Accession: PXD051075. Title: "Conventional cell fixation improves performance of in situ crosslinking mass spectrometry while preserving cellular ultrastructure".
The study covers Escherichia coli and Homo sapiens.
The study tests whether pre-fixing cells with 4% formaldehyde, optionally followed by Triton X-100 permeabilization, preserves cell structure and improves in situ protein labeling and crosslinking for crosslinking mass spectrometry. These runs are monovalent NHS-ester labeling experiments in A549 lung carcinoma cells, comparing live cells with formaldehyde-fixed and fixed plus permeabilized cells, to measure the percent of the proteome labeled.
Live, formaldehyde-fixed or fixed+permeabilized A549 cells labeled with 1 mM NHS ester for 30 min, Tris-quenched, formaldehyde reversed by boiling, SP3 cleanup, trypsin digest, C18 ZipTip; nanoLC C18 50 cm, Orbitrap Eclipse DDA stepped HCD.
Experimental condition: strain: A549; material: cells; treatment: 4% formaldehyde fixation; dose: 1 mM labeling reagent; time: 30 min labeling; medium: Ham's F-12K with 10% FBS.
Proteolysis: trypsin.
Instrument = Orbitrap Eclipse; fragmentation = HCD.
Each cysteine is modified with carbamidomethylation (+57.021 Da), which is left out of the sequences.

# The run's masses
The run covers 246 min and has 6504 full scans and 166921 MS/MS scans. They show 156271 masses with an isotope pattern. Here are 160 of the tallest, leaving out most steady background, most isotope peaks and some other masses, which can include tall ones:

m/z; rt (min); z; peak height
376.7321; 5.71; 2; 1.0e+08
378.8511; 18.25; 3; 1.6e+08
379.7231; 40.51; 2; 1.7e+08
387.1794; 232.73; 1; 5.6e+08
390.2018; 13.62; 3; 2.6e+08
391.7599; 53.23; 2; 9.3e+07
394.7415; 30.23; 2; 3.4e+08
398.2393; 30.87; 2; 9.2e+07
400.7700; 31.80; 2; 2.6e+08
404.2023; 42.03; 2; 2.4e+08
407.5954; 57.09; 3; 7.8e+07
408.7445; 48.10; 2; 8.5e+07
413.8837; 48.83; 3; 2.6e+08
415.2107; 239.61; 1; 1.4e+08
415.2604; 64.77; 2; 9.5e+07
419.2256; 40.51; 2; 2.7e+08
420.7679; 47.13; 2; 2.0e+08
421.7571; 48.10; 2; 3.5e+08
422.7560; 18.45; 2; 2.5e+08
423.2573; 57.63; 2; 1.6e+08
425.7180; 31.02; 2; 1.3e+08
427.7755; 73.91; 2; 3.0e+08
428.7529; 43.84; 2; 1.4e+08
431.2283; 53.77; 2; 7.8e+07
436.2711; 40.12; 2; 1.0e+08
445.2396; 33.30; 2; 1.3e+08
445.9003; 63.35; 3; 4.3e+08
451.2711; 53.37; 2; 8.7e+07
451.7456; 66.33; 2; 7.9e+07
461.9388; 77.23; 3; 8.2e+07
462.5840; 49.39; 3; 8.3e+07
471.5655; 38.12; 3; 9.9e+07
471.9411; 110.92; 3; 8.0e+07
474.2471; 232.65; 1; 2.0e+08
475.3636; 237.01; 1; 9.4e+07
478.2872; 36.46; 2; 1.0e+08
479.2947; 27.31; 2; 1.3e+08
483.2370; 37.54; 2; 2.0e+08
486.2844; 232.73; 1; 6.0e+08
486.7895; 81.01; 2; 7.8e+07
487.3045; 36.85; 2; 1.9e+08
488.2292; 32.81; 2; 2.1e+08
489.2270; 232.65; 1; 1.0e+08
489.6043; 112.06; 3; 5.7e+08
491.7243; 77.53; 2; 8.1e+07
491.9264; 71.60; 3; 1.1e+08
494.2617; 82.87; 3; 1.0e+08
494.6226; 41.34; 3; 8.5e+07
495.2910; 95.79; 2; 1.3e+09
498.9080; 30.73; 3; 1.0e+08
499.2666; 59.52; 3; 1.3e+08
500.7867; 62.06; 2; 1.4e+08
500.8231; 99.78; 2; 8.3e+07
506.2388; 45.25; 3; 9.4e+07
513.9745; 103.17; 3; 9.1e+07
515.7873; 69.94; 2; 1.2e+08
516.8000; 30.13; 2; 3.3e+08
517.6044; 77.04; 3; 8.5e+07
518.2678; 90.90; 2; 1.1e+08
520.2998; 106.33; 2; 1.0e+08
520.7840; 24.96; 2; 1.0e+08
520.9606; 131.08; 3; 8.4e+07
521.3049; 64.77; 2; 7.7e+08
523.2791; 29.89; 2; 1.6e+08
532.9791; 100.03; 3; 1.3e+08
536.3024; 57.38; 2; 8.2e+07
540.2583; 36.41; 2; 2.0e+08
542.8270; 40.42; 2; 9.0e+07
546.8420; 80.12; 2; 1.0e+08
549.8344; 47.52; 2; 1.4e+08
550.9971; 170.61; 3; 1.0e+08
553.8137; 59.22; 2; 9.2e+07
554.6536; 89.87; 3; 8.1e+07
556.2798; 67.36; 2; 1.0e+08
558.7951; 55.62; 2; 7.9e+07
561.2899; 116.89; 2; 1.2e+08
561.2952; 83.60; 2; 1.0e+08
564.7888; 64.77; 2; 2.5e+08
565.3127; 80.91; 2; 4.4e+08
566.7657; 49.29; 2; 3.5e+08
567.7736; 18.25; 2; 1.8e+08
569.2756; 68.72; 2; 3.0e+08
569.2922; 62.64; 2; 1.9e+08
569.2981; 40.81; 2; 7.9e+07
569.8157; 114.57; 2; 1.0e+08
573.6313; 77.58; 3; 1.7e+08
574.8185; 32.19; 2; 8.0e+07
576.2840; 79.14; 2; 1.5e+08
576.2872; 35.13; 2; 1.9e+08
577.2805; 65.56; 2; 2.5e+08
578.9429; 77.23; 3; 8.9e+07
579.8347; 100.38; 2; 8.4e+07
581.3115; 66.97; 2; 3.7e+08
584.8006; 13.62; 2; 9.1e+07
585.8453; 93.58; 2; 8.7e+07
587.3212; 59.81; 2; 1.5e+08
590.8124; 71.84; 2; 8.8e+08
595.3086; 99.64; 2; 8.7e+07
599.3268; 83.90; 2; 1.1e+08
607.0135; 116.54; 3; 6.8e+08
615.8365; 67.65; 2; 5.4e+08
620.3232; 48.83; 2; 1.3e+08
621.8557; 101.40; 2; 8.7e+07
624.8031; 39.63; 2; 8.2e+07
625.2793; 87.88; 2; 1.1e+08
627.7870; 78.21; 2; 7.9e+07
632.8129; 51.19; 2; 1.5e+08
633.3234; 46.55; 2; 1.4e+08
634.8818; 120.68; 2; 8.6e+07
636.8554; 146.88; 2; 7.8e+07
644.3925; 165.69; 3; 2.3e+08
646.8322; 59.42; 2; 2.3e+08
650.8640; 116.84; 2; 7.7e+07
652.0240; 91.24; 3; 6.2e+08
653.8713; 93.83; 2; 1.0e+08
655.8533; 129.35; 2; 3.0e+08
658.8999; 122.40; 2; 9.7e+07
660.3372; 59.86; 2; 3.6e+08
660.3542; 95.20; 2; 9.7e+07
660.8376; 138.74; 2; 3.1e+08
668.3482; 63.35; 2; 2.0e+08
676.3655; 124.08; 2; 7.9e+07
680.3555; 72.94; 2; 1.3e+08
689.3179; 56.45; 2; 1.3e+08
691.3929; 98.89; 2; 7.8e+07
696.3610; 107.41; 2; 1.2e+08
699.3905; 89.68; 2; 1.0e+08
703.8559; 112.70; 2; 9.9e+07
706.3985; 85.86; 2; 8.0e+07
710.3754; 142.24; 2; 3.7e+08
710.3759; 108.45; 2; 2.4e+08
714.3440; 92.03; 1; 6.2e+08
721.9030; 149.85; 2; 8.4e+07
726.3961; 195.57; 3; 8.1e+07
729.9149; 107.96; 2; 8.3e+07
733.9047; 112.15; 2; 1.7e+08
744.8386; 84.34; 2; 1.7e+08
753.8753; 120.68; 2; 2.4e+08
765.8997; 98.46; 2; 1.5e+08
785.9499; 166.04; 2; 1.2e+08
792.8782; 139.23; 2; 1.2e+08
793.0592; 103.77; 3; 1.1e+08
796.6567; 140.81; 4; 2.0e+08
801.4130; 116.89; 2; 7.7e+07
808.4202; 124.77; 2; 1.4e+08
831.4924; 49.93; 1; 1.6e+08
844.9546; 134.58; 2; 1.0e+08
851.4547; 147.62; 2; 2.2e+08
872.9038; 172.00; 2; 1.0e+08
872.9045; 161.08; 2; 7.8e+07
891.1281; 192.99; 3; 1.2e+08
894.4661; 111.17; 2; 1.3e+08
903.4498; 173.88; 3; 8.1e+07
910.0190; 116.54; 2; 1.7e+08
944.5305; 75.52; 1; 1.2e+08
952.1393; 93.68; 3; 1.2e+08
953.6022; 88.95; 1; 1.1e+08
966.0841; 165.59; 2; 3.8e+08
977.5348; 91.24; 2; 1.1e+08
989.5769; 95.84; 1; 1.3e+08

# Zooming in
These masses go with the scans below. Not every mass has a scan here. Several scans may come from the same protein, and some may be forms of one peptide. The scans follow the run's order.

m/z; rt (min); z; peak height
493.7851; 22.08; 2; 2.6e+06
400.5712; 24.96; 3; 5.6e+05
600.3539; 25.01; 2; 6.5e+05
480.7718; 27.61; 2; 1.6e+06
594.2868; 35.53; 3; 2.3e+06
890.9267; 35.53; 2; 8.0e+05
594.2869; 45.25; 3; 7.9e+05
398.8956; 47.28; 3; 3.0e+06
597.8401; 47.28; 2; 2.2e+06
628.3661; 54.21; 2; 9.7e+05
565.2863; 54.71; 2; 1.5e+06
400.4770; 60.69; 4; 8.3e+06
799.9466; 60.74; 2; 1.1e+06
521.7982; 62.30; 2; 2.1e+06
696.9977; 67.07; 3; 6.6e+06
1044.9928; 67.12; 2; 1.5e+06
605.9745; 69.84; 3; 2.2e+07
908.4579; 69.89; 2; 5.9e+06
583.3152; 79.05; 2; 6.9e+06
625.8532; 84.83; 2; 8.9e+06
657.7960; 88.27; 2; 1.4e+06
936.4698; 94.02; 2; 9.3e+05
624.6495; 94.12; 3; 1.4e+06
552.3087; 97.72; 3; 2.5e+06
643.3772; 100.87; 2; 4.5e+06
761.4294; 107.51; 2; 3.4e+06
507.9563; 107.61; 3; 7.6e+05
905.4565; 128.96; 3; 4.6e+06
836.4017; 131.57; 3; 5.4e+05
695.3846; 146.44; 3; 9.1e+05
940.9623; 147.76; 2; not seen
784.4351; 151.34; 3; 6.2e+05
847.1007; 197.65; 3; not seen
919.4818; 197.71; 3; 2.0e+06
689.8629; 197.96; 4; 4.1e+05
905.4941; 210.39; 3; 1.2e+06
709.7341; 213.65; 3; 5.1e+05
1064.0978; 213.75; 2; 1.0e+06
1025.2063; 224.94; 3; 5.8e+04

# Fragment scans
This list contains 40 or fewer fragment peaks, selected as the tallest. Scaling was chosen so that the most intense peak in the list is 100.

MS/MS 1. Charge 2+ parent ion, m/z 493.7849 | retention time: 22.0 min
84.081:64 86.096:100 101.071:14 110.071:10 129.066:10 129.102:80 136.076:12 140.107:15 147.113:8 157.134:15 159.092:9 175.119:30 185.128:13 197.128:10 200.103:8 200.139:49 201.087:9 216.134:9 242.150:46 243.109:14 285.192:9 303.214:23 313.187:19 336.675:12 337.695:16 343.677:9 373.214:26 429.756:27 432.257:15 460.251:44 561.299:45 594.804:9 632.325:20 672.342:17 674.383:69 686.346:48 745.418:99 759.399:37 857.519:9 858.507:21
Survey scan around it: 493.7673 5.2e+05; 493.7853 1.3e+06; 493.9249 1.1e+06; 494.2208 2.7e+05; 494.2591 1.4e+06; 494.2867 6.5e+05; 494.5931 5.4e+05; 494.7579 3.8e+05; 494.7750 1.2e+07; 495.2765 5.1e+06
Plausible peptides:
- GALALEEKR	very high
Protein: Myosin-9 (MYH9, P35579)
Peak annotations: y_1 at 175.119 | y_2 at 303.214 | y_3 at 432.257 | y_4 at 561.299 | y_5 at 674.383 | y_5++ at 337.695 | y_6 at 745.418 | y_6++ at 373.214 | y_7 at 858.507 | y_7++ at 429.756 | b_2 at 129.066 | b_3 at 242.150 | b_4 at 313.187 | a_2 at 101.071 | a_4 at 285.192 | AL-CO internal at 157.134 | AL internal at 185.128 | imm. K-NH3 at 84.081 | imm. L/I at 86.096

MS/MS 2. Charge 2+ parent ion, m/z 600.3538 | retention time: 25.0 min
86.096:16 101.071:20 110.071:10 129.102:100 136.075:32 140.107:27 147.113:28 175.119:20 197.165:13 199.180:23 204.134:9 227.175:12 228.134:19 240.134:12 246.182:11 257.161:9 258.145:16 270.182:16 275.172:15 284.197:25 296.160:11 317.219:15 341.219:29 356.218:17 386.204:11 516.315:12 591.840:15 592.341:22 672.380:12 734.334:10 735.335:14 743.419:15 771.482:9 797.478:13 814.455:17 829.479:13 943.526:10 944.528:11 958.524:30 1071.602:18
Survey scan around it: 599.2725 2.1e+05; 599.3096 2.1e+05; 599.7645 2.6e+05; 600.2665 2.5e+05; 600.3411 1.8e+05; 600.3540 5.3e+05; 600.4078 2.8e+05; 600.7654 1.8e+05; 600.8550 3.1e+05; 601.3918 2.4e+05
Plausible peptides:
- KIEK(prop)EIQQK	high
Protein: Leucine--tRNA ligase, cytoplasmic (LARS1, Q9P2J5)
Peak annotations: y_1 at 147.113 | y_2 at 275.172 | y_4 at 516.315 | y_6 at 829.479 | y_7 at 958.524 | y_8 at 1071.602 | b_6 at 797.478 | y_1-H2O at 129.102 | y_2-H2O at 257.161 | y_2-NH3 at 258.145 | y_3-NH3 at 386.204 | prec-NH3++ at 591.840 | imm. L/I at 86.096 | imm. Q at 101.071

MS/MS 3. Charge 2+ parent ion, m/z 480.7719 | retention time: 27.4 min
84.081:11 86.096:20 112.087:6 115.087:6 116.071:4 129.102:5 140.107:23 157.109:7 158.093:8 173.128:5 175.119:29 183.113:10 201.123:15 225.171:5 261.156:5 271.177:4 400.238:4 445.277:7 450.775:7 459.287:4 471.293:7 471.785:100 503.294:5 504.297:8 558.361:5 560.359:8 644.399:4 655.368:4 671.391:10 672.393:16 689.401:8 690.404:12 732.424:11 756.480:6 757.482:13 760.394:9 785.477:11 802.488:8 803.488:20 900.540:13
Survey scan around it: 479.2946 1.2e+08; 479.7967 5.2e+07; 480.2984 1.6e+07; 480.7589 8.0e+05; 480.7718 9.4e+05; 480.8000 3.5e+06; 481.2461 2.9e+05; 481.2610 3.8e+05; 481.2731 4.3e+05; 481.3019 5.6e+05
Plausible peptides:
- EVSSLK(prop)NK	low
Protein: Myosin-9 (MYH9, P35579), if the peptide is right
Peak annotations: y_2 at 261.156 | y_3 at 445.277 | y_4 at 558.361 | y_6 at 732.424 | y_1-H2O at 129.102 | a_2 at 201.123 | imm. K-NH3 at 84.081 | imm. L/I at 86.096

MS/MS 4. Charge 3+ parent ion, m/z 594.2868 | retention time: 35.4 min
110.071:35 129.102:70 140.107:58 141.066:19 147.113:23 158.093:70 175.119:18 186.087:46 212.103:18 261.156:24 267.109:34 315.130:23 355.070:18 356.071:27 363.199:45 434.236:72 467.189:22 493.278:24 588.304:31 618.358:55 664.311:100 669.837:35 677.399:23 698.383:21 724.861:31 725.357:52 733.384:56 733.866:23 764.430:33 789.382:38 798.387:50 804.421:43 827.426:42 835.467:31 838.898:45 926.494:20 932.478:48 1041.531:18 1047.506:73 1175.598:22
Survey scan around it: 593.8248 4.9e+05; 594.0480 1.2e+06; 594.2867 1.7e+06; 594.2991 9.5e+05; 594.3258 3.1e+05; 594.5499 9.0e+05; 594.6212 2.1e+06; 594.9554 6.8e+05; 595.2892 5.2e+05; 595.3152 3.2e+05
Plausible peptides:
- NAEQYKDQADK(prop)ASTR	high
Protein: Myosin-9 (MYH9, P35579)
Peak annotations: y_1 at 175.119 | y_3 at 363.199 | y_4 at 434.236 | y_5 at 618.358 | y_6 at 733.384 | y_7 at 804.421 | y_8 at 932.478 | y_9 at 1047.506 | y_10 at 1175.598 | y_10++ at 588.304 | y_11++ at 669.837 | y_12++ at 733.866 | y_13++ at 798.387 | b_2 at 186.087 | b_3 at 315.130 | y_12-H2O++ at 724.861 | y_12-NH3++ at 725.357 | y_13-H2O++ at 789.382 | a_2 at 158.093

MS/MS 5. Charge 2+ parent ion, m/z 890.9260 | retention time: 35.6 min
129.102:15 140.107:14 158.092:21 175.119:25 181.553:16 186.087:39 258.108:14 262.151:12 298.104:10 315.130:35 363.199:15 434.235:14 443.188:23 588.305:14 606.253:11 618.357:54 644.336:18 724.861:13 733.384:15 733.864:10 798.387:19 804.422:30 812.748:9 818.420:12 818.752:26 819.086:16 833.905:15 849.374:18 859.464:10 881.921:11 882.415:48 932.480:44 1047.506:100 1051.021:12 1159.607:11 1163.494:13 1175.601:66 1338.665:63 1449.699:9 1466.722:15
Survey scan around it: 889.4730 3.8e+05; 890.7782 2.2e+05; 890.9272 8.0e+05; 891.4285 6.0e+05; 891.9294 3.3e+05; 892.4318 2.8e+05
Same neutral mass as scan 4, at another charge and at about the same time. The peaks in common include scan 4's y_6, y_7, y_8, y_9, y_10, y_10++, y_12++ and y_13++.
Plausible peptides:
- NAEQYKDQADK(prop)ASTR	high
Protein: Myosin-9 (MYH9, P35579)
Peak annotations: y_1 at 175.119 | y_3 at 363.199 | y_4 at 434.235 | y_5 at 618.357 | y_6 at 733.384 | y_7 at 804.422 | y_8 at 932.480 | y_9 at 1047.506 | y_10 at 1175.601 | y_10++ at 588.305 | y_11 at 1338.665 | y_12 at 1466.722 | y_12++ at 733.864 | y_13++ at 798.387 | y_14++ at 833.905 | b_2 at 186.087 | b_3 at 315.130 | b_4 at 443.188 | b_5 at 606.253 | b_7 at 849.374 | b_10 at 1163.494 | y_12-NH3 at 1449.699 | y_12-H2O++ at 724.861 | b_3-NH3 at 298.104 | a_2 at 158.092 | prec-H2O++ at 881.921 | prec-NH3++ at 882.415 | EQ internal at 258.108

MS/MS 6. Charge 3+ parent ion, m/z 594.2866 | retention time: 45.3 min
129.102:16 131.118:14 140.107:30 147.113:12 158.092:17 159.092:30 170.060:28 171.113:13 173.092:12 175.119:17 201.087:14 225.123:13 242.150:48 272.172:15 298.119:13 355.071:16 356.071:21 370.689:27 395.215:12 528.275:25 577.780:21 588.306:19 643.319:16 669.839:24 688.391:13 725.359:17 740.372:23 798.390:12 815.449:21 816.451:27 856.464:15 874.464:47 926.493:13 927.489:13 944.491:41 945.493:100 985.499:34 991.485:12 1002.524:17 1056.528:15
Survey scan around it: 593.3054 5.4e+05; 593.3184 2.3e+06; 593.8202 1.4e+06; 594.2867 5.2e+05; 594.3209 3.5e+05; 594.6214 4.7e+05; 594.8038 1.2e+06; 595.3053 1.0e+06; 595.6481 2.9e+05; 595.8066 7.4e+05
Plausible peptides:
- NAEQYK(prop)DQADKASTR	low
Protein: Myosin-9 (MYH9, P35579), if the peptide is right
Peak annotations: y_1 at 175.119 | y_9 at 991.485 | y_10++ at 588.306 | y_11++ at 669.839 | y_13++ at 798.390 | y_12-NH3++ at 725.359 | a_2 at 158.092

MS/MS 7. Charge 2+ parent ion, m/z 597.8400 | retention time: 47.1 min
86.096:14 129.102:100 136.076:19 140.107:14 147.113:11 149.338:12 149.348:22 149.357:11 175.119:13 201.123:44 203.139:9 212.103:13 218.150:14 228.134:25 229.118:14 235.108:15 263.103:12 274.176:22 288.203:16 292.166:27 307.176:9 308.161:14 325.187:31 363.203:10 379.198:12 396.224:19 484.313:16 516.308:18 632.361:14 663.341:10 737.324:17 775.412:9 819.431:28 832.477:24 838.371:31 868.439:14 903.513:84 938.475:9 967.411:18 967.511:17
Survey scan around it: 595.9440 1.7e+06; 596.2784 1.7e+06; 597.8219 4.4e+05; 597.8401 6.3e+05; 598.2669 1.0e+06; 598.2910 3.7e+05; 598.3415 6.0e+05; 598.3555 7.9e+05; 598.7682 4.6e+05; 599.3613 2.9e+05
Plausible peptides:
- YKASITALEAK	very high
Protein: Myosin-9 (MYH9, P35579)
Peak annotations: y_1 at 147.113 | y_2 at 218.150 | y_6 at 632.361 | y_8 at 832.477 | y_9 at 903.513 | y_10++ at 516.308 | b_2 at 292.166 | b_3 at 363.203 | y_1-H2O at 129.102 | y_2-NH3 at 201.123 | imm. L/I at 86.096 | imm. Y at 136.076

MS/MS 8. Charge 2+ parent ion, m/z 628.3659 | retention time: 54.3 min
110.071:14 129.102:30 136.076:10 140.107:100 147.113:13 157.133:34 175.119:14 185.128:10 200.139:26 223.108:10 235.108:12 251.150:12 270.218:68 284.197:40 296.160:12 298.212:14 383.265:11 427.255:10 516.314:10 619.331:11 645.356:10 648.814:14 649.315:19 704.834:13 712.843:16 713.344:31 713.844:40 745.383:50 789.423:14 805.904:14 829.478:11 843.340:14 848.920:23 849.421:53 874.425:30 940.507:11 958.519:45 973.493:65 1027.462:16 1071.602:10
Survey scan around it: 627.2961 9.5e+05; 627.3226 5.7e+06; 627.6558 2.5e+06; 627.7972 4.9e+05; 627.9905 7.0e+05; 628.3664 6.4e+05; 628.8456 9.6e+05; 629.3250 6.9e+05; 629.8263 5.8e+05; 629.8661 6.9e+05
Relative to scan 2, this peptide measures about 56.02 Da heavier. Shared peaks include that scan's y_1, y_4, y_6, y_7 and y_8.
Plausible peptides:
- K(prop)IEK(prop)EIQQK	high
Protein: Leucine--tRNA ligase, cytoplasmic (LARS1, Q9P2J5)
Peak annotations: y_1 at 147.113 | y_4 at 516.314 | y_5 at 645.356 | y_6 at 829.478 | y_7 at 958.519 | y_8 at 1071.602 | b_2 at 298.212 | b_3 at 427.255 | y_1-H2O at 129.102 | y_7-H2O at 940.507 | a_1 at 157.133 | a_2 at 270.218

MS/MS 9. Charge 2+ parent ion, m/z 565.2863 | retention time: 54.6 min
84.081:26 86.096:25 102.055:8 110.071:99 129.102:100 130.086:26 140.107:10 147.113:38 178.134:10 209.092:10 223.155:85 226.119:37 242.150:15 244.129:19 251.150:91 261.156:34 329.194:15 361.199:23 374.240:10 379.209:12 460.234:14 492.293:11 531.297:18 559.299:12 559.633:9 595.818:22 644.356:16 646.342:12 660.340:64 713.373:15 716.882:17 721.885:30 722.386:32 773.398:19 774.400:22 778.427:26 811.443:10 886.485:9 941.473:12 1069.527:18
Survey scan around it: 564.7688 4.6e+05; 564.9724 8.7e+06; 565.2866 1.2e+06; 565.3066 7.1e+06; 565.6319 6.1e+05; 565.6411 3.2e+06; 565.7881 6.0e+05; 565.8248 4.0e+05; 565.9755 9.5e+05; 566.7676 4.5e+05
Plausible peptides:
- ENLEK(prop)MGPR	low
Protein: Leucine--tRNA ligase, cytoplasmic (LARS1, Q9P2J5), if the peptide is right
Peak annotations: y_3 at 329.194 | y_4 at 460.234 | y_5 at 644.356 | y_6 at 773.398 | y_7 at 886.485 | a_1 at 102.055 | imm. L/I at 86.096

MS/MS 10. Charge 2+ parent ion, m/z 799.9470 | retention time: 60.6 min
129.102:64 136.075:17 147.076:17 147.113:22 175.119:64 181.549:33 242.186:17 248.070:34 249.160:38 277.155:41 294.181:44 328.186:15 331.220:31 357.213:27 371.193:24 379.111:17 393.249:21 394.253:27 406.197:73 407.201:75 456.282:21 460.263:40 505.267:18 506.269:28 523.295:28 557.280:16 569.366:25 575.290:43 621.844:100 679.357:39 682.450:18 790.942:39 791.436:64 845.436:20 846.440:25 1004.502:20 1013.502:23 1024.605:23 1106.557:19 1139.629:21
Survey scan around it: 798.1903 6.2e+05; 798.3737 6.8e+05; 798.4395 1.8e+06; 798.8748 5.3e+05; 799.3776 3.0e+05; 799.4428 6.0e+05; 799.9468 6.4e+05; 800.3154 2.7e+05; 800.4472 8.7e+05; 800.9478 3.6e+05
Plausible peptides:
- LKDVLLQVDDERR	very high
Protein: Myosin-9 (MYH9, P35579)
Peak annotations: y_1 at 175.119 | y_2 at 331.220 | y_3 at 460.263 | y_4 at 575.290 | y_10++ at 621.844 | y_11++ at 679.357 | b_2 at 242.186 | b_3 at 357.213 | b_4 at 456.282 | b_5 at 569.366 | b_6 at 682.450 | b_9 at 1024.605 | b_10 at 1139.629 | y_4-H2O at 557.280 | y_8-NH3 at 1013.502 | prec-H2O++ at 790.942 | prec-NH3++ at 791.436 | DVL internal at 328.186

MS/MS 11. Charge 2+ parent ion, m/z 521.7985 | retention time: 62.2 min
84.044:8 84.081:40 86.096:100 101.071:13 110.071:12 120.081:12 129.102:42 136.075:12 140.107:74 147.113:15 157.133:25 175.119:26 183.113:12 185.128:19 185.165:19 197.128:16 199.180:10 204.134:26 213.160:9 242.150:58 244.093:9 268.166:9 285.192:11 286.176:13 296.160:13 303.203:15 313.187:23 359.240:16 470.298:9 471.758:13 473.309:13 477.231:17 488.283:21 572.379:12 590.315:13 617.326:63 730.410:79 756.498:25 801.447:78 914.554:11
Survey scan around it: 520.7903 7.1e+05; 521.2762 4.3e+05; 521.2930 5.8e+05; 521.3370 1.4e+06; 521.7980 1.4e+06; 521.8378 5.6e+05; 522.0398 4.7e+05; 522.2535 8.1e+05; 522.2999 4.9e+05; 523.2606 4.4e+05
Compared with scan 1, this peptide measures about 56.03 Da heavier. Shared peaks include scan 1's b_3, b_4 and y_1. Shifted by that mass: scan 1's y_2 to 359.240, y_3 to 488.283, y_4 to 617.326, y_5 to 730.410, y_6 to 801.447.
Plausible peptides:
- GALALEEK(prop)R	high
Protein: Myosin-9 (MYH9, P35579)
Peak annotations: y_1 at 175.119 | y_2 at 359.240 | y_3 at 488.283 | y_4 at 617.326 | y_5 at 730.410 | y_6 at 801.447 | b_3 at 242.150 | b_4 at 313.187 | a_2 at 101.071 | a_4 at 285.192 | AL-CO internal at 157.133 | AL internal at 185.128 | imm. E-H2O at 84.044 | imm. L/I at 86.096

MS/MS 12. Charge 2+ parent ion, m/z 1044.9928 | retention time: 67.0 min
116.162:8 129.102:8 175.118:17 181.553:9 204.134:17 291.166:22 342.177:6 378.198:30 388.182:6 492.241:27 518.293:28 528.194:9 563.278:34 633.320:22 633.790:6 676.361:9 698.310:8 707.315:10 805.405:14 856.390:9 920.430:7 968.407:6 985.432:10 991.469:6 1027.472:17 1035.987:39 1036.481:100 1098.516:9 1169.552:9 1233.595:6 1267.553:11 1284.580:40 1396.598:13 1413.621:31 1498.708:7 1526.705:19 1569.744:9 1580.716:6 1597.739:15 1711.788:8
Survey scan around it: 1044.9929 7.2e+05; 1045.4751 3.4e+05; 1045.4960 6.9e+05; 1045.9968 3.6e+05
Plausible peptides:
- QAQQERDELADEIANSSGK	very high
Protein: Myosin-9 (MYH9, P35579)
Peak annotations: y_2 at 204.134 | y_3 at 291.166 | y_4 at 378.198 | y_5 at 492.241 | y_6 at 563.278 | y_7 at 676.361 | y_8 at 805.405 | y_9 at 920.430 | y_10 at 991.469 | y_12 at 1233.595 | b_7 at 856.390 | b_8 at 985.432 | b_9 at 1098.516 | b_10 at 1169.552 | b_11 at 1284.580 | b_12 at 1413.621 | b_12++ at 707.315 | b_13 at 1526.705 | b_14 at 1597.739 | b_15 at 1711.788 | y_1-H2O at 129.102 | b_8-NH3 at 968.407 | b_11-NH3 at 1267.553 | b_11-H2O++ at 633.790 | b_12-NH3 at 1396.598 | b_12-H2O++ at 698.310 | b_14-NH3 at 1580.716 | a_13 at 1498.708 | a_14 at 1569.744 | prec-H2O++ at 1035.987 | prec-NH3++ at 1036.481

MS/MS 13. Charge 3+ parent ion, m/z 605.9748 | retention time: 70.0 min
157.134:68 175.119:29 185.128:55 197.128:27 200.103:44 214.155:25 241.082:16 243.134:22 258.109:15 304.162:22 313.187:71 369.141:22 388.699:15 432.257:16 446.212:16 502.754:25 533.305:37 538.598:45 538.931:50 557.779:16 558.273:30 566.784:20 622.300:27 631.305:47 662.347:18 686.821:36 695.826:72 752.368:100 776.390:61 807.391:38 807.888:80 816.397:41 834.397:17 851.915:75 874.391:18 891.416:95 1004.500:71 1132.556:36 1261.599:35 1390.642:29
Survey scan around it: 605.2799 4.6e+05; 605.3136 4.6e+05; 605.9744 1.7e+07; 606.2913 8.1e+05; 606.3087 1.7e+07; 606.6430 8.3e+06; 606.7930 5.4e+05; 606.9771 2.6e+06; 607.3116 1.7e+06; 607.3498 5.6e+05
Plausible peptides:
- IAQLEEQLDNETKER	very high
Protein: Myosin-9 (MYH9, P35579)
Peak annotations: y_1 at 175.119 | y_2 at 304.162 | y_3 at 432.257 | y_4 at 533.305 | y_5 at 662.347 | y_6 at 776.390 | y_6++ at 388.699 | y_7 at 891.416 | y_7++ at 446.212 | y_8 at 1004.500 | y_8++ at 502.754 | y_9 at 1132.556 | y_9++ at 566.784 | y_10 at 1261.599 | y_10++ at 631.305 | y_11 at 1390.642 | y_11++ at 695.826 | y_12++ at 752.368 | y_13++ at 816.397 | y_14++ at 851.915 | b_2 at 185.128 | b_3 at 313.187 | y_7-NH3 at 874.391 | y_9-H2O++ at 557.779 | y_9-NH3++ at 558.273 | y_10-H2O++ at 622.300 | y_11-H2O++ at 686.821 | y_13-H2O++ at 807.391 | y_13-NH3++ at 807.888 | a_2 at 157.134 | AQ internal at 200.103 | LE internal at 243.134 | EQ internal at 258.109

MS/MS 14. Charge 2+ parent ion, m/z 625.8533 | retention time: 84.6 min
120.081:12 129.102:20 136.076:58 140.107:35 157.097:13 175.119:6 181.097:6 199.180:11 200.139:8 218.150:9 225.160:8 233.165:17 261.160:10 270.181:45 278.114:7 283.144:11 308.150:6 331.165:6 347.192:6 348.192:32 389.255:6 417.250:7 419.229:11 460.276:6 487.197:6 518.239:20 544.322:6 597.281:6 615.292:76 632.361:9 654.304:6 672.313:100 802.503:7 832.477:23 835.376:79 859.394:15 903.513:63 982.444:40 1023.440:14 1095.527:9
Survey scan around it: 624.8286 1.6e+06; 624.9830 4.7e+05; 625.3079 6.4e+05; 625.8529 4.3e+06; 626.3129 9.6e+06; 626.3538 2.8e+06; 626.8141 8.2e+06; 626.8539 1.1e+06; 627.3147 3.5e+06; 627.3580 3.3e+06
Against scan 7, the neutral mass is about 56.03 Da heavier. Shared peaks include that scan's y_2, y_6, y_8 and y_9. Shifted by that mass, divided by the ion's charge: scan 7's b_2 to 348.192, b_3 to 419.229, y_10++ to 544.322.
Plausible peptides:
- YK(prop)ASITALEAK	high
Protein: Myosin-9 (MYH9, P35579)
Peak annotations: y_2 at 218.150 | y_3 at 347.192 | y_4 at 460.276 | y_6 at 632.361 | y_8 at 832.477 | y_9 at 903.513 | y_10++ at 544.322 | b_2 at 348.192 | b_3 at 419.229 | y_1-H2O at 129.102 | y_2-H2O at 200.139 | b_2-NH3 at 331.165 | imm. Y at 136.076

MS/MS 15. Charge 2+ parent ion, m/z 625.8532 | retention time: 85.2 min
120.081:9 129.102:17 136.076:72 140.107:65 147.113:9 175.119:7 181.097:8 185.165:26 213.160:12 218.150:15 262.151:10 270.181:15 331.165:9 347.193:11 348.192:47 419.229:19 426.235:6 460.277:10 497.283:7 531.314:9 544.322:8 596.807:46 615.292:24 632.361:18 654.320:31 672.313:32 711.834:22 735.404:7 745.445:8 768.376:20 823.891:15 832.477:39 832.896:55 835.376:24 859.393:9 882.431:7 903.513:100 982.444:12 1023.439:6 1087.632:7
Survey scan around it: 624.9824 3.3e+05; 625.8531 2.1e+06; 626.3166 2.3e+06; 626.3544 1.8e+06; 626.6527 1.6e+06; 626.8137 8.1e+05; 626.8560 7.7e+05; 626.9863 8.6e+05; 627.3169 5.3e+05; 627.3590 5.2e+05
Same precursor as scan 14. The peaks in common include scan 14's b_3, y_2, y_3, y_4, y_6, y_8, y_9 and y_10++.
Plausible peptides:
- YK(prop)ASITALEAK	high
Protein: Myosin-9 (MYH9, P35579)
Peak annotations: y_1 at 147.113 | y_2 at 218.150 | y_3 at 347.193 | y_4 at 460.277 | y_5 at 531.314 | y_6 at 632.361 | y_7 at 745.445 | y_8 at 832.477 | y_9 at 903.513 | y_10 at 1087.632 | y_10++ at 544.322 | b_2 at 348.192 | b_3 at 419.229 | y_1-H2O at 129.102 | b_2-NH3 at 331.165 | imm. Y at 136.076

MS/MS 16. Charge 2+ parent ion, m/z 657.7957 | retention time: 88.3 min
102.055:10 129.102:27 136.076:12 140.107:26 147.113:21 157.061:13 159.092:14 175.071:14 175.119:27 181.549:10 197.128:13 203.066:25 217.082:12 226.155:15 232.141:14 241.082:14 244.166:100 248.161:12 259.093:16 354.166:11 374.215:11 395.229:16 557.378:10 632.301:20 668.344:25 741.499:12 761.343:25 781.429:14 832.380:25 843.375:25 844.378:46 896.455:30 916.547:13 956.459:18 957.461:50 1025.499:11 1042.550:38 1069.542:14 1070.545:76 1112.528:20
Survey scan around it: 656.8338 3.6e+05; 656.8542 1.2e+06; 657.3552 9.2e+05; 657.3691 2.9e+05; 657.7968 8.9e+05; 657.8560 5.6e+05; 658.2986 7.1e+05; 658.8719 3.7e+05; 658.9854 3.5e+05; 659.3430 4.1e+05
Plausible peptides:
- SDSEDICLFTK	high
Peak annotations: y_1 at 147.113 | y_2 at 248.161 | y_3 at 395.229 | y_5 at 668.344 | y_6 at 781.429 | y_7 at 896.455 | y_8 at 1025.499 | y_9 at 1112.528 | b_2 at 203.066 | y_1-H2O at 129.102 | a_2 at 175.071 | imm. E at 102.055

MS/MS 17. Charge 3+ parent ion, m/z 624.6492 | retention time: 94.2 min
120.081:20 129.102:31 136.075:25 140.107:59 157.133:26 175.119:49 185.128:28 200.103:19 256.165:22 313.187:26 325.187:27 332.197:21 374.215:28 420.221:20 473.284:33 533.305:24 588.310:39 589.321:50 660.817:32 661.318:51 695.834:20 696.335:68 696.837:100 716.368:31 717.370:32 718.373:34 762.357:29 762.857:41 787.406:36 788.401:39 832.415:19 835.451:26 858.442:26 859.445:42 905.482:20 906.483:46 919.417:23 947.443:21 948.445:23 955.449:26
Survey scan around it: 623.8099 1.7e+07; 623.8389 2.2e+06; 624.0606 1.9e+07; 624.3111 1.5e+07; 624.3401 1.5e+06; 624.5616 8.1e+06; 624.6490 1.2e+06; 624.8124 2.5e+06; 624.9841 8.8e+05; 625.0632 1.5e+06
Relative to scan 13, this peptide measures about 56.02 Da heavier. Recurring here: scan 13's b_2, b_3 and y_1. Moved by the same mass: that scan's y_5 to 718.373, y_6 to 832.415, y_7 to 947.443.
Plausible peptides:
- IAQLEEQLDNETK(prop)ER	high
Protein: Myosin-9 (MYH9, P35579)
Peak annotations: y_1 at 175.119 | y_5 at 718.373 | y_6 at 832.415 | y_7 at 947.443 | b_2 at 185.128 | b_3 at 313.187 | a_2 at 157.133 | y_7 iso1 at 948.445

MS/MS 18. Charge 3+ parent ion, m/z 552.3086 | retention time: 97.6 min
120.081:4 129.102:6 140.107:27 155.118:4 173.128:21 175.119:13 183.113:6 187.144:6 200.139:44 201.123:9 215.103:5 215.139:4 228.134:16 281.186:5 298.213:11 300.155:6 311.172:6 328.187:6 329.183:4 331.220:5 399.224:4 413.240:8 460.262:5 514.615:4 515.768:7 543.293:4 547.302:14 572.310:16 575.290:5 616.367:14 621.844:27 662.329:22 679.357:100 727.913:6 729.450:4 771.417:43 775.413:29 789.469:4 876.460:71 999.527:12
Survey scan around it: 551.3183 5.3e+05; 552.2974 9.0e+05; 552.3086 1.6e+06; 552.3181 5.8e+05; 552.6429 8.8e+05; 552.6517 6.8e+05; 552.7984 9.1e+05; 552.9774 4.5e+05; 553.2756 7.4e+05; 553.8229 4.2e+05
Against scan 10, the neutral mass is about 56.02 Da heavier. The peaks in common include scan 10's y_1, y_2, y_3, y_4, y_10++ and y_11++. Shifted by that mass: scan 10's b_2 to 298.213, b_3 to 413.240.
Plausible peptides:
- LK(prop)DVLLQVDDERR	high
Protein: Myosin-9 (MYH9, P35579)
Peak annotations: y_1 at 175.119 | y_2 at 331.220 | y_3 at 460.262 | y_4 at 575.290 | y_8++ at 515.768 | y_9++ at 572.310 | y_10++ at 621.844 | y_11++ at 679.357 | y_12++ at 771.417 | y_12+++ at 514.615 | b_2 at 298.213 | b_3 at 413.240 | b_2-NH3 at 281.186 | QV-CO internal at 200.139 | DV internal at 215.103 | QV internal at 228.134 | K(prop)D internal at 300.155 | DVL internal at 328.187 | K(prop)DV internal at 399.224

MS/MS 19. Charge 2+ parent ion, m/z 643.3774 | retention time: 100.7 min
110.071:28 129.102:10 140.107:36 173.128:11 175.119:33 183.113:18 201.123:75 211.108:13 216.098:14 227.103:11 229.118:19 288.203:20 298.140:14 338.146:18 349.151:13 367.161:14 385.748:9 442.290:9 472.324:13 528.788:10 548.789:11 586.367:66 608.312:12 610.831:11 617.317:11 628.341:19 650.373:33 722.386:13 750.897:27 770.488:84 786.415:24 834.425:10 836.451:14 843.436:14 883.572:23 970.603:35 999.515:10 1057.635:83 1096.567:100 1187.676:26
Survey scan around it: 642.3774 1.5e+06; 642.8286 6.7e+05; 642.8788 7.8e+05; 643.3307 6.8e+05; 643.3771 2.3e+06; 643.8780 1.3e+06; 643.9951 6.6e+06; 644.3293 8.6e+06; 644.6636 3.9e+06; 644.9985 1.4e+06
Plausible peptides:
- EVSSLK(prop)NK(prop)LR	high
Protein: Myosin-9 (MYH9, P35579)
Peak annotations: y_1 at 175.119 | y_2 at 288.203 | y_3 at 472.324 | y_4 at 586.367 | y_5 at 770.488 | y_5++ at 385.748 | y_6 at 883.572 | y_6++ at 442.290 | y_7 at 970.603 | y_8 at 1057.635 | b_2 at 229.118 | b_2-H2O at 211.108 | b_3-H2O at 298.140 | a_2 at 201.123

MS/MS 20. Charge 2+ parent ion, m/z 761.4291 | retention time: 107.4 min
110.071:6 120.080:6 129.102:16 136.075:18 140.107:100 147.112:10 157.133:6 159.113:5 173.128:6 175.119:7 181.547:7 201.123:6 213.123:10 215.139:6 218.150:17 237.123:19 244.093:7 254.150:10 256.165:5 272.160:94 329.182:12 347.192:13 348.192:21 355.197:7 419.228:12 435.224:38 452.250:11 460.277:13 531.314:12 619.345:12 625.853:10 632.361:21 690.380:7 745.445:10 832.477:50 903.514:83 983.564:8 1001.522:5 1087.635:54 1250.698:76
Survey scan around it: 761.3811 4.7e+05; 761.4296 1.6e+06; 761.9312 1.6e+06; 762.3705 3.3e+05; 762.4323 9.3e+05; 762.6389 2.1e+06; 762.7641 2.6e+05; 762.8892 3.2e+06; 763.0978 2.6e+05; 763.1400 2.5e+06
Relative to scan 14, the neutral mass is about 271.15 Da heavier. Recurring here: scan 14's y_2, y_3, y_4, y_6, y_8 and y_9. Shifted by that mass: scan 14's b_2 to 619.345 (b_4 here), b_3 to 690.380 (b_5 here).
Plausible peptides:
- SK(prop)YK(prop)ASITALEAK	high
Protein: Myosin-9 (MYH9, P35579)
Peak annotations: y_1 at 147.112 | y_2 at 218.150 | y_3 at 347.192 | y_4 at 460.277 | y_5 at 531.314 | y_6 at 632.361 | y_7 at 745.445 | y_8 at 832.477 | y_9 at 903.514 | y_10 at 1087.635 | y_11 at 1250.698 | y_11++ at 625.853 | b_2 at 272.160 | b_3 at 435.224 | b_4 at 619.345 | b_5 at 690.380 | y_1-H2O at 129.102 | y_2-NH3 at 201.123 | y_3-H2O at 329.182 | b_2-H2O at 254.150 | IT internal at 215.139 | K(prop)A internal at 256.165 | K(prop)Y internal at 348.192 | YK(prop)A internal at 419.228 | imm. Y at 136.075

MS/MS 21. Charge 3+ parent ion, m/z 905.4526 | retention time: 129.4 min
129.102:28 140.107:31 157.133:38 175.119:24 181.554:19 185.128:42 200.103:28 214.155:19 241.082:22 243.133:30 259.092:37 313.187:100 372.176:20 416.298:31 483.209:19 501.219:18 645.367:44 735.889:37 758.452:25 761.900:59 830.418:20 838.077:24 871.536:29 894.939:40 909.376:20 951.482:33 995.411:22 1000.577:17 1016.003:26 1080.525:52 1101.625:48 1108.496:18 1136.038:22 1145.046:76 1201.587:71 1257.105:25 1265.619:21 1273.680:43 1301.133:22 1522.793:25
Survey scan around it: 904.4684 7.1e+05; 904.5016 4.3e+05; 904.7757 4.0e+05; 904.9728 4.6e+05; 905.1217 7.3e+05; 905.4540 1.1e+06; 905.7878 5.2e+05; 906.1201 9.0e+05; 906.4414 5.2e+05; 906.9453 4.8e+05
Plausible peptides:
- IAQLEEELEEEQGN(deam)TELINDRLK	very high
Protein: Myosin-9 (MYH9, P35579)
Peak annotations: y_3 at 416.298 | y_5 at 645.367 | y_6 at 758.452 | y_7 at 871.536 | y_8 at 1000.577 | y_9 at 1101.625 | y_11 at 1273.680 | y_14++ at 830.418 | y_15++ at 894.939 | y_16++ at 951.482 | y_17++ at 1016.003 | y_18++ at 1080.525 | y_19++ at 1145.046 | y_20++ at 1201.587 | y_21++ at 1265.619 | y_22++ at 1301.133 | b_2 at 185.128 | b_3 at 313.187 | y_1-H2O at 129.102 | y_19-H2O++ at 1136.038 | y_21-NH3++ at 1257.105 | a_2 at 157.133 | AQ internal at 200.103 | EE-H2O internal at 241.082 | LE internal at 243.133 | EE internal at 259.092 | LEE internal at 372.176 | LEEE internal at 501.219

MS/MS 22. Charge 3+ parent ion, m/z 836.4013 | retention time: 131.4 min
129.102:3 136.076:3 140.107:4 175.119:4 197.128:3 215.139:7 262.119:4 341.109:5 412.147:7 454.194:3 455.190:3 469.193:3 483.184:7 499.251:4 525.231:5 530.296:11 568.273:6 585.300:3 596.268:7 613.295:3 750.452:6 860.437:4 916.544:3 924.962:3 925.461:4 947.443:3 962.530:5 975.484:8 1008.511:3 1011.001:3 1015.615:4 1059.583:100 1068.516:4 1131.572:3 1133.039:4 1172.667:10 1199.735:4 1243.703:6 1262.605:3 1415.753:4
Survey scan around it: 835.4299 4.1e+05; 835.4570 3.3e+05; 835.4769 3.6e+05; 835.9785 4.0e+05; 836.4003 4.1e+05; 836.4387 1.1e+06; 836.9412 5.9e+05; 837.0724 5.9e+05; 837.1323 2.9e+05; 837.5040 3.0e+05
Plausible peptides:
- ELEDATETADAMNREVSSLK(prop)NK	very low
Protein: Myosin-9 (MYH9, P35579), if the peptide is right
Peak annotations: y_15++ at 860.437 | y_16++ at 924.962 | y_17++ at 975.484 | y_18++ at 1011.001 | y_19++ at 1068.516 | y_20++ at 1133.039 | y_1-H2O at 129.102 | b_4-H2O at 469.193 | a_2 at 215.139 | y_16++ iso1 at 925.461

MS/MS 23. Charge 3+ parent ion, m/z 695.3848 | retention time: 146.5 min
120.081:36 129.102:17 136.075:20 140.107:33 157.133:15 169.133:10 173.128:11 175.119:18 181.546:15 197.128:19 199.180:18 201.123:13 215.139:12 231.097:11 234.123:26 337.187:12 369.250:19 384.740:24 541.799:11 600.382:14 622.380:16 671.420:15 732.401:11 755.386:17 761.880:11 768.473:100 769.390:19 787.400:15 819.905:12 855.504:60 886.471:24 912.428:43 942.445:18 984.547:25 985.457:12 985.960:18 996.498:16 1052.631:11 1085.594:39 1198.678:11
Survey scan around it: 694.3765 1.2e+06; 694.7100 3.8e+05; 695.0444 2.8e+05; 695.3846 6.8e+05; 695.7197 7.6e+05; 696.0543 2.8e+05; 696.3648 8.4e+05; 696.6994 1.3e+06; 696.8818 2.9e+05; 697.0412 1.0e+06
Plausible peptides:
- ALK(prop)EASMVITESPAALQLR	high
Protein: Stomatin (STOM, P27105)
Peak annotations: y_1 at 175.119 | y_5 at 600.382 | y_6 at 671.420 | y_7 at 768.473 | y_7++ at 384.740 | y_8 at 855.504 | y_9 at 984.547 | y_10 at 1085.594 | y_11 at 1198.678 | b_3 at 369.250 | b_7 at 787.400 | b_8 at 886.471 | b_7-H2O at 769.390 | b_10-H2O++ at 541.799 | a_2 at 157.133 | IT-H2O internal at 197.128 | IT internal at 215.139 | TE internal at 231.097

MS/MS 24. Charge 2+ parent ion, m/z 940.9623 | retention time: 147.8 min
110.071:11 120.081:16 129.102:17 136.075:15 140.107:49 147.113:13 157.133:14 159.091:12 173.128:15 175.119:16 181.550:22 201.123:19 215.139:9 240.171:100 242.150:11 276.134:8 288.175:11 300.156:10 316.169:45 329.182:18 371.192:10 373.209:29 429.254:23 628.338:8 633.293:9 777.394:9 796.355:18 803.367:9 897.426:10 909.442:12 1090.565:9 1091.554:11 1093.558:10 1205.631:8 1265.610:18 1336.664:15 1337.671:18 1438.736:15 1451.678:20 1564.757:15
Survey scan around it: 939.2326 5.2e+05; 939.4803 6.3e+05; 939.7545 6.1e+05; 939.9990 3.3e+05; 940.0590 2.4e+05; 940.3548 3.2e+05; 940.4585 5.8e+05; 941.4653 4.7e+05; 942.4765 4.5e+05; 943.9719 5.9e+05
Plausible peptides:
- K(prop)MIDAGDALIYMEPEK at M+1	moderate
Protein: Leucine--tRNA ligase, cytoplasmic (LARS1, Q9P2J5), if the peptide is right
Peak annotations: y_1 at 147.113 | y_3 at 373.209 | y_5 at 633.293 | y_6 at 796.355 | y_7 at 909.442 | y_9 at 1093.558 | y_11 at 1265.610 | y_13 at 1451.678 | y_14 at 1564.757 | b_2 at 316.169 | b_3 at 429.254 | y_1-H2O at 129.102 | a_1 at 157.133 | a_2 at 288.175 | IDA internal at 300.156 | imm. Y at 136.075

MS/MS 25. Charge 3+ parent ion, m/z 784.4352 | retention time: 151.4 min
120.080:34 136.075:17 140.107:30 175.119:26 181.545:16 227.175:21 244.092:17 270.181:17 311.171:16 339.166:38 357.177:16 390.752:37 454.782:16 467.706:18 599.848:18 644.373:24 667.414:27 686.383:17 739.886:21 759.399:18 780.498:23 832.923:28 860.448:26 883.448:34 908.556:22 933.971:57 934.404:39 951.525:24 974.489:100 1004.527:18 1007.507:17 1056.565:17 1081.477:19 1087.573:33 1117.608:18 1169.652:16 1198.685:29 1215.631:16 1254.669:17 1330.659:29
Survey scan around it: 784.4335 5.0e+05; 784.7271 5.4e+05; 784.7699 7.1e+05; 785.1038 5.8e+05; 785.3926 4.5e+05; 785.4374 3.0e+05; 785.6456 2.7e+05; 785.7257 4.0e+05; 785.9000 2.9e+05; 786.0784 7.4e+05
Plausible peptides:
- LK(prop)K(prop)ANLQIDQINTDLNLER	moderate
Protein: Myosin-9 (MYH9, P35579), if the peptide is right
Peak annotations: y_1 at 175.119 | y_5 at 644.373 | y_6 at 759.399 | y_7 at 860.448 | y_8 at 974.489 | y_9 at 1087.573 | y_10 at 1215.631 | y_11 at 1330.659 | b_5 at 667.414 | b_6 at 780.498 | b_6++ at 390.752 | b_7 at 908.556 | b_7++ at 454.782 | QID internal at 357.177

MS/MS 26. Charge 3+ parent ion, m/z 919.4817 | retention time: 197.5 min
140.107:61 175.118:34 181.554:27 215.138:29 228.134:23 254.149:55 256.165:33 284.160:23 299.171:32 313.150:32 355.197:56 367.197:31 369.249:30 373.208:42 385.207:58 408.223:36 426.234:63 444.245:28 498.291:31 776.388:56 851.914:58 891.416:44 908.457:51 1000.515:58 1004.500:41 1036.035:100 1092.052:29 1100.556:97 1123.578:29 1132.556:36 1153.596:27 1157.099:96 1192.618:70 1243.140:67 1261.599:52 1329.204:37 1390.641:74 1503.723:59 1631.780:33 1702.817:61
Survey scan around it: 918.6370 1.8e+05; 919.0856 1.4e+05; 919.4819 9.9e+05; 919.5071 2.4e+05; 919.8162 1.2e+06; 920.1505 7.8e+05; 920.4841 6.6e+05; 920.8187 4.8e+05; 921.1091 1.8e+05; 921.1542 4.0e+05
Against scan 13, this peptide measures about 940.52 Da heavier. The peaks in common include that scan's y_1, y_6, y_7, y_8, y_9, y_10, y_11 and y_14++.
Plausible peptides:
- ASITALEAK(prop)IAQLEEQLDNETKER	high
Protein: Myosin-9 (MYH9, P35579)
Peak annotations: y_1 at 175.118 | y_6 at 776.388 | y_7 at 891.416 | y_8 at 1004.500 | y_9 at 1132.556 | y_10 at 1261.599 | y_11 at 1390.641 | y_12 at 1503.723 | y_13 at 1631.780 | y_14 at 1702.817 | y_14++ at 851.914 | y_15++ at 908.457 | y_16++ at 1000.515 | y_17++ at 1036.035 | y_18++ at 1100.556 | y_19++ at 1157.099 | y_20++ at 1192.618 | y_21++ at 1243.140 | b_4 at 373.208 | b_5 at 444.245 | y_18-NH3++ at 1092.052 | b_3-H2O at 254.149 | b_4-H2O at 355.197 | b_5-H2O at 426.234 | IT internal at 215.138 | AK(prop) internal at 256.165 | EAK(prop)-H2O internal at 367.197 | AK(prop)I internal at 369.249 | EAK(prop) internal at 385.207 | LEAK(prop) internal at 498.291

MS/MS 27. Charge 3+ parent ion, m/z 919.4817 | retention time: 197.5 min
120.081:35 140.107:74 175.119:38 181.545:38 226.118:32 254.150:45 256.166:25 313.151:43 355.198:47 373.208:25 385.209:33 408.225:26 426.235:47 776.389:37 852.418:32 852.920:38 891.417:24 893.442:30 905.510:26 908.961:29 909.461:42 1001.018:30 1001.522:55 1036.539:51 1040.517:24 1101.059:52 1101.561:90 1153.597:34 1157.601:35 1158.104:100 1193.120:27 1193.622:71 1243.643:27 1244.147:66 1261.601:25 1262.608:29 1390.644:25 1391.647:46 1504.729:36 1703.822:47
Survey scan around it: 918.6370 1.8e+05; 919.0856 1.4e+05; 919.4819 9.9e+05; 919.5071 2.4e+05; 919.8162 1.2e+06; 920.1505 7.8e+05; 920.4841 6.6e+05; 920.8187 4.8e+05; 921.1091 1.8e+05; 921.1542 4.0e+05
Plausible peptides:
- ASITALEAK(prop)IAQLEEQLDNETKER	very low
Protein: Myosin-9 (MYH9, P35579), if the peptide is right
Peak annotations: y_1 at 175.119 | y_6 at 776.389 | y_7 at 891.417 | y_10 at 1261.601 | y_11 at 1390.644 | b_4 at 373.208 | b_3-H2O at 254.150 | b_4-H2O at 355.198 | b_5-H2O at 426.235 | y_10 iso1 at 1262.608

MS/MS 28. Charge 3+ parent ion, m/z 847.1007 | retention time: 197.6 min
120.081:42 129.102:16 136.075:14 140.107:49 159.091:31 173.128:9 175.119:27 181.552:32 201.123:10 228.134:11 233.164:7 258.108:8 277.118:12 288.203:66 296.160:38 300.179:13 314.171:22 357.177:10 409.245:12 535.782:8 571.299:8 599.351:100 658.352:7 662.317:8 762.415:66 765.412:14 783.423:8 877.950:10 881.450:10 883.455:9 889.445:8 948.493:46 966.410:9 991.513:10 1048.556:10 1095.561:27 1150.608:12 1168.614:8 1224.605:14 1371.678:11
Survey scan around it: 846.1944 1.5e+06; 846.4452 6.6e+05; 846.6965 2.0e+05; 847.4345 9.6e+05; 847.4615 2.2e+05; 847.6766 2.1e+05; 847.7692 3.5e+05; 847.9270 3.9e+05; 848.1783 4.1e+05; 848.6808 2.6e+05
Plausible peptides:
- EK(prop)LDQLKQEFEFWYPVDLR	high
Protein: Leucine--tRNA ligase, cytoplasmic (LARS1, Q9P2J5)
Peak annotations: y_1 at 175.119 | y_2 at 288.203 | y_5 at 599.351 | y_5++ at 300.179 | y_6 at 762.415 | y_7 at 948.493 | y_8 at 1095.561 | y_9 at 1224.605 | y_10 at 1371.678 | b_2 at 314.171 | b_6 at 783.423 | b_9 at 1168.614 | b_10++ at 658.352 | b_13++ at 889.445 | b_2-H2O at 296.160 | b_3-H2O at 409.245 | b_6-H2O at 765.412 | b_9-H2O at 1150.608 | QE internal at 258.108 | EF internal at 277.118 | LDQ internal at 357.177 | imm. F at 120.081 | imm. Y at 136.075 | imm. W at 159.091

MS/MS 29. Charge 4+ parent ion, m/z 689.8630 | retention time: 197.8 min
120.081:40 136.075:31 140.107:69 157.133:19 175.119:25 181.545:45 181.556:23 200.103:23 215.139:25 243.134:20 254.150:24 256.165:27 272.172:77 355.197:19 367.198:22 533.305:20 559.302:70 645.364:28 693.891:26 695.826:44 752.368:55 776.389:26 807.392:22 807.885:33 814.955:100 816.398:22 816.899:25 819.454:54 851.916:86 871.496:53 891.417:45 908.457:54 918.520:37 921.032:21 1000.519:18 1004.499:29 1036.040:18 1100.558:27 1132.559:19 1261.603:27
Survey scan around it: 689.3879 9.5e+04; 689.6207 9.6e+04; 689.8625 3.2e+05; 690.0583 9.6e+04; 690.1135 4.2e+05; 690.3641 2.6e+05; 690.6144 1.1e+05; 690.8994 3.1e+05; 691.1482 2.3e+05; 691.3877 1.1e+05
Same neutral mass as scan 26, in a different charge state and at about the same time. Recurring here: scan 26's y_8, y_9, y_10, y_14++, y_15++, y_16++, y_17++ and y_18++.
Plausible peptides:
- ASITALEAK(prop)IAQLEEQLDNETKER	high
Protein: Myosin-9 (MYH9, P35579)
Peak annotations: y_1 at 175.119 | y_4 at 533.305 | y_6 at 776.389 | y_7 at 891.417 | y_8 at 1004.499 | y_9 at 1132.559 | y_10 at 1261.603 | y_11++ at 695.826 | y_12++ at 752.368 | y_13++ at 816.398 | y_14++ at 851.916 | y_15++ at 908.457 | y_16++ at 1000.519 | y_17++ at 1036.040 | y_18++ at 1100.558 | y_13-H2O++ at 807.392 | y_13-NH3++ at 807.885 | b_3-H2O at 254.150 | b_4-H2O at 355.197 | AQ internal at 200.103 | IT internal at 215.139 | LE internal at 243.134 | AK(prop) internal at 256.165 | y_13++ iso1 at 816.899

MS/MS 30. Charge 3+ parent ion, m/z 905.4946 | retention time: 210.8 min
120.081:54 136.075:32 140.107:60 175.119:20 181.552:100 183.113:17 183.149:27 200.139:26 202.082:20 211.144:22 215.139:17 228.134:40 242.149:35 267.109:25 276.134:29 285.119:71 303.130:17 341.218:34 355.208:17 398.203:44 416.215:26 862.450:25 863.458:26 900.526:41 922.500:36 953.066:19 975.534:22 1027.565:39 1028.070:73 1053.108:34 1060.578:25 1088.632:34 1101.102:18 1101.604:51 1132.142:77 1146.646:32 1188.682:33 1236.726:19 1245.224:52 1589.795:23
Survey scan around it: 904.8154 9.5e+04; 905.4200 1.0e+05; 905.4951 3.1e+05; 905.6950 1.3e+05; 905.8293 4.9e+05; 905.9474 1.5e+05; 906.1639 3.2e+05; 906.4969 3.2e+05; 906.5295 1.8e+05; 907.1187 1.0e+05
Plausible peptides:
- NSTIVFPLPIDMLQGIIGAK(prop)HSHLG	low
Protein: Stomatin (STOM, P27105), if the peptide is right
Peak annotations: y_8 at 862.450 | y_9 at 975.534 | y_10 at 1088.632 | b_2 at 202.082 | b_3 at 303.130 | b_4 at 416.215 | b_3-H2O at 285.119 | b_4-H2O at 398.203 | IGA internal at 242.149 | GIIG internal at 341.218 | imm. F at 120.081 | y_8 iso1 at 863.458

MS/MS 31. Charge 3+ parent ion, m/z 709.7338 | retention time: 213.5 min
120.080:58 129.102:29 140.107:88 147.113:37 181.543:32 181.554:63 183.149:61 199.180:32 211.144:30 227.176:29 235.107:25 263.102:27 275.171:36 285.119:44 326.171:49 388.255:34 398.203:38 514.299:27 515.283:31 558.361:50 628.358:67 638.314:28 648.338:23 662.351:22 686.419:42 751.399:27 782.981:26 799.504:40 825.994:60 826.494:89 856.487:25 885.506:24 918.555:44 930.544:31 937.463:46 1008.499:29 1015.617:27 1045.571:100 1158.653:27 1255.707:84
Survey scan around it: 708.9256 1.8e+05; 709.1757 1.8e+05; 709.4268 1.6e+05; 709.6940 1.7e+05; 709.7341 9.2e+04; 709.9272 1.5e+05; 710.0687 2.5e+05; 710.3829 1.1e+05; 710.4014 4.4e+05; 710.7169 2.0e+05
Plausible peptides:
- NSTIVFPLPIDMLQGIIGAK	very high
Protein: Stomatin (STOM, P27105)
Peak annotations: y_1 at 147.113 | y_3 at 275.171 | y_4 at 388.255 | y_6 at 558.361 | y_7 at 686.419 | y_8 at 799.504 | y_9 at 930.544 | y_10 at 1045.571 | y_11 at 1158.653 | y_12 at 1255.707 | y_12++ at 628.358 | y_16++ at 856.487 | b_5 at 515.283 | b_6 at 662.351 | y_1-H2O at 129.102 | b_3-H2O at 285.119 | b_4-H2O at 398.203 | PL-CO internal at 183.149 | II-CO internal at 199.180 | PL internal at 211.144 | II internal at 227.176 | PID internal at 326.171 | imm. F at 120.080

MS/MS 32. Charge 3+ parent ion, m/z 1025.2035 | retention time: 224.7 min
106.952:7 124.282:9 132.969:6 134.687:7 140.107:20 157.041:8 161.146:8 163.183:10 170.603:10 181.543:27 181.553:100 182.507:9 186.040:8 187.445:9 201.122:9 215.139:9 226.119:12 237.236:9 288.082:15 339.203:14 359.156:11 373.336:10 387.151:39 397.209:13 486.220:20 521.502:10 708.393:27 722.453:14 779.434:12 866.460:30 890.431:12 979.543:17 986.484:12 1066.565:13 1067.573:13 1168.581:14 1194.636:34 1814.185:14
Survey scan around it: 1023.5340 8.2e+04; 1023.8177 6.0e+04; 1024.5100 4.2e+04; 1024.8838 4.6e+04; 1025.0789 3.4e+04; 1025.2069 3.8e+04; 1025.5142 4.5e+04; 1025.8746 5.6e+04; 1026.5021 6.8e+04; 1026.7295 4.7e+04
Plausible peptides:
- DN(deam)GVVPVVK(prop)ELMGEEILGASLSAPLTSYK	low
Protein: Leucine--tRNA ligase, cytoplasmic (LARS1, Q9P2J5), if the peptide is right
Peak annotations: y_3 at 397.209 | y_6 at 708.393 | y_7 at 779.434 | y_8 at 866.460 | y_9 at 979.543 | y_12 at 1194.636 | b_3 at 288.082 | b_4 at 387.151 | b_5 at 486.220 | a_4 at 359.156

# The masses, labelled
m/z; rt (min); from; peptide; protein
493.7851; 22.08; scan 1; GALALEEKR; MYH9
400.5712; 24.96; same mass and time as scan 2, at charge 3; KIEK(prop)EIQQK; LARS1
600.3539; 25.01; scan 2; KIEK(prop)EIQQK; LARS1
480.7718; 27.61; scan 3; EVSSLK(prop)NK (only a guess); MYH9, if the peptide is right
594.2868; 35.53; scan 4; NAEQYKDQADK(prop)ASTR; MYH9
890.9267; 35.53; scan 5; NAEQYKDQADK(prop)ASTR; MYH9
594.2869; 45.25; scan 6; NAEQYK(prop)DQADKASTR (only a guess); MYH9, if the peptide is right
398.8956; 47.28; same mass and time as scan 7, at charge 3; YKASITALEAK; MYH9
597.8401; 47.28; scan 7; YKASITALEAK; MYH9
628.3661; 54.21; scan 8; K(prop)IEK(prop)EIQQK; LARS1
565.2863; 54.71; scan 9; ENLEK(prop)MGPR (only a guess); LARS1, if the peptide is right
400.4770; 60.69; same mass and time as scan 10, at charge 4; LKDVLLQVDDERR; MYH9
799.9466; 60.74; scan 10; LKDVLLQVDDERR; MYH9
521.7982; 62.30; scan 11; GALALEEK(prop)R; MYH9
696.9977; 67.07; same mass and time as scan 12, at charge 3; QAQQERDELADEIANSSGK; MYH9
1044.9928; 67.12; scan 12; QAQQERDELADEIANSSGK; MYH9
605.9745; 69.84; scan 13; IAQLEEQLDNETKER; MYH9
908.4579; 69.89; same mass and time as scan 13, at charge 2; IAQLEEQLDNETKER; MYH9
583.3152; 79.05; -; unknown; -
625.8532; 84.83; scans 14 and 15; YK(prop)ASITALEAK; MYH9
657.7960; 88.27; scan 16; SDSEDICLFTK; -
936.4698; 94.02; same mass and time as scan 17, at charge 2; IAQLEEQLDNETK(prop)ER; MYH9
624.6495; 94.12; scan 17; IAQLEEQLDNETK(prop)ER; MYH9
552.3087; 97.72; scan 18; LK(prop)DVLLQVDDERR; MYH9
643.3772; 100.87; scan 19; EVSSLK(prop)NK(prop)LR; MYH9
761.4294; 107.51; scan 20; SK(prop)YK(prop)ASITALEAK; MYH9
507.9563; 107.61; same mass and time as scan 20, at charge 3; SK(prop)YK(prop)ASITALEAK; MYH9
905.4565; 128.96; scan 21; IAQLEEELEEEQGN(deam)TELINDRLK; MYH9
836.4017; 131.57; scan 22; ELEDATETADAMNREVSSLK(prop)NK (only a guess); MYH9, if the peptide is right
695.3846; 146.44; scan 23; ALK(prop)EASMVITESPAALQLR; STOM
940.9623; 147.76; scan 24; K(prop)MIDAGDALIYMEPEK at M+1 (uncertain); LARS1, if the peptide is right
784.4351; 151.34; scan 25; LK(prop)K(prop)ANLQIDQINTDLNLER (uncertain); MYH9, if the peptide is right
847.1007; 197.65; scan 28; EK(prop)LDQLKQEFEFWYPVDLR; LARS1
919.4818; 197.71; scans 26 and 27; ASITALEAK(prop)IAQLEEQLDNETKER; MYH9
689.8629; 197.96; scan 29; ASITALEAK(prop)IAQLEEQLDNETKER; MYH9
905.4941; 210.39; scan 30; NSTIVFPLPIDMLQGIIGAK(prop)HSHLG (only a guess); STOM, if the peptide is right
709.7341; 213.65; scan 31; NSTIVFPLPIDMLQGIIGAK; STOM
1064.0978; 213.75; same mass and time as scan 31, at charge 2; NSTIVFPLPIDMLQGIIGAK; STOM
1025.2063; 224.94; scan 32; DN(deam)GVVPVVK(prop)ELMGEEILGASLSAPLTSYK (only a guess); LARS1, if the peptide is right

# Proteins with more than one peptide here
- Scans 1, 4, 5, 7, 10, 11, 12, 13, 14, 15, 17, 18, 19, 20, 21, 26 and 29: 10 peptides of Myosin-9 (MYH9, P35579). These scans cover residues 1698-1725, 1731-1753, 1803-1830, 1844-1871 and 1913-1922 of its 1960 residues. Scans 3, 6, 22, 25 and 27 may belong here too.
- Scans 2, 8 and 28: 2 peptides of Leucine--tRNA ligase, cytoplasmic (LARS1, Q9P2J5). These scans cover residues 15-23 and 653-671 of its 1176 residues. Scans 9, 24 and 32 may belong here too.
- Scans 23 and 31: 2 peptides of Stomatin (STOM, P27105). These scans cover residues 233-251 and 264-283 of its 288 residues. Scan 30 may belong here too.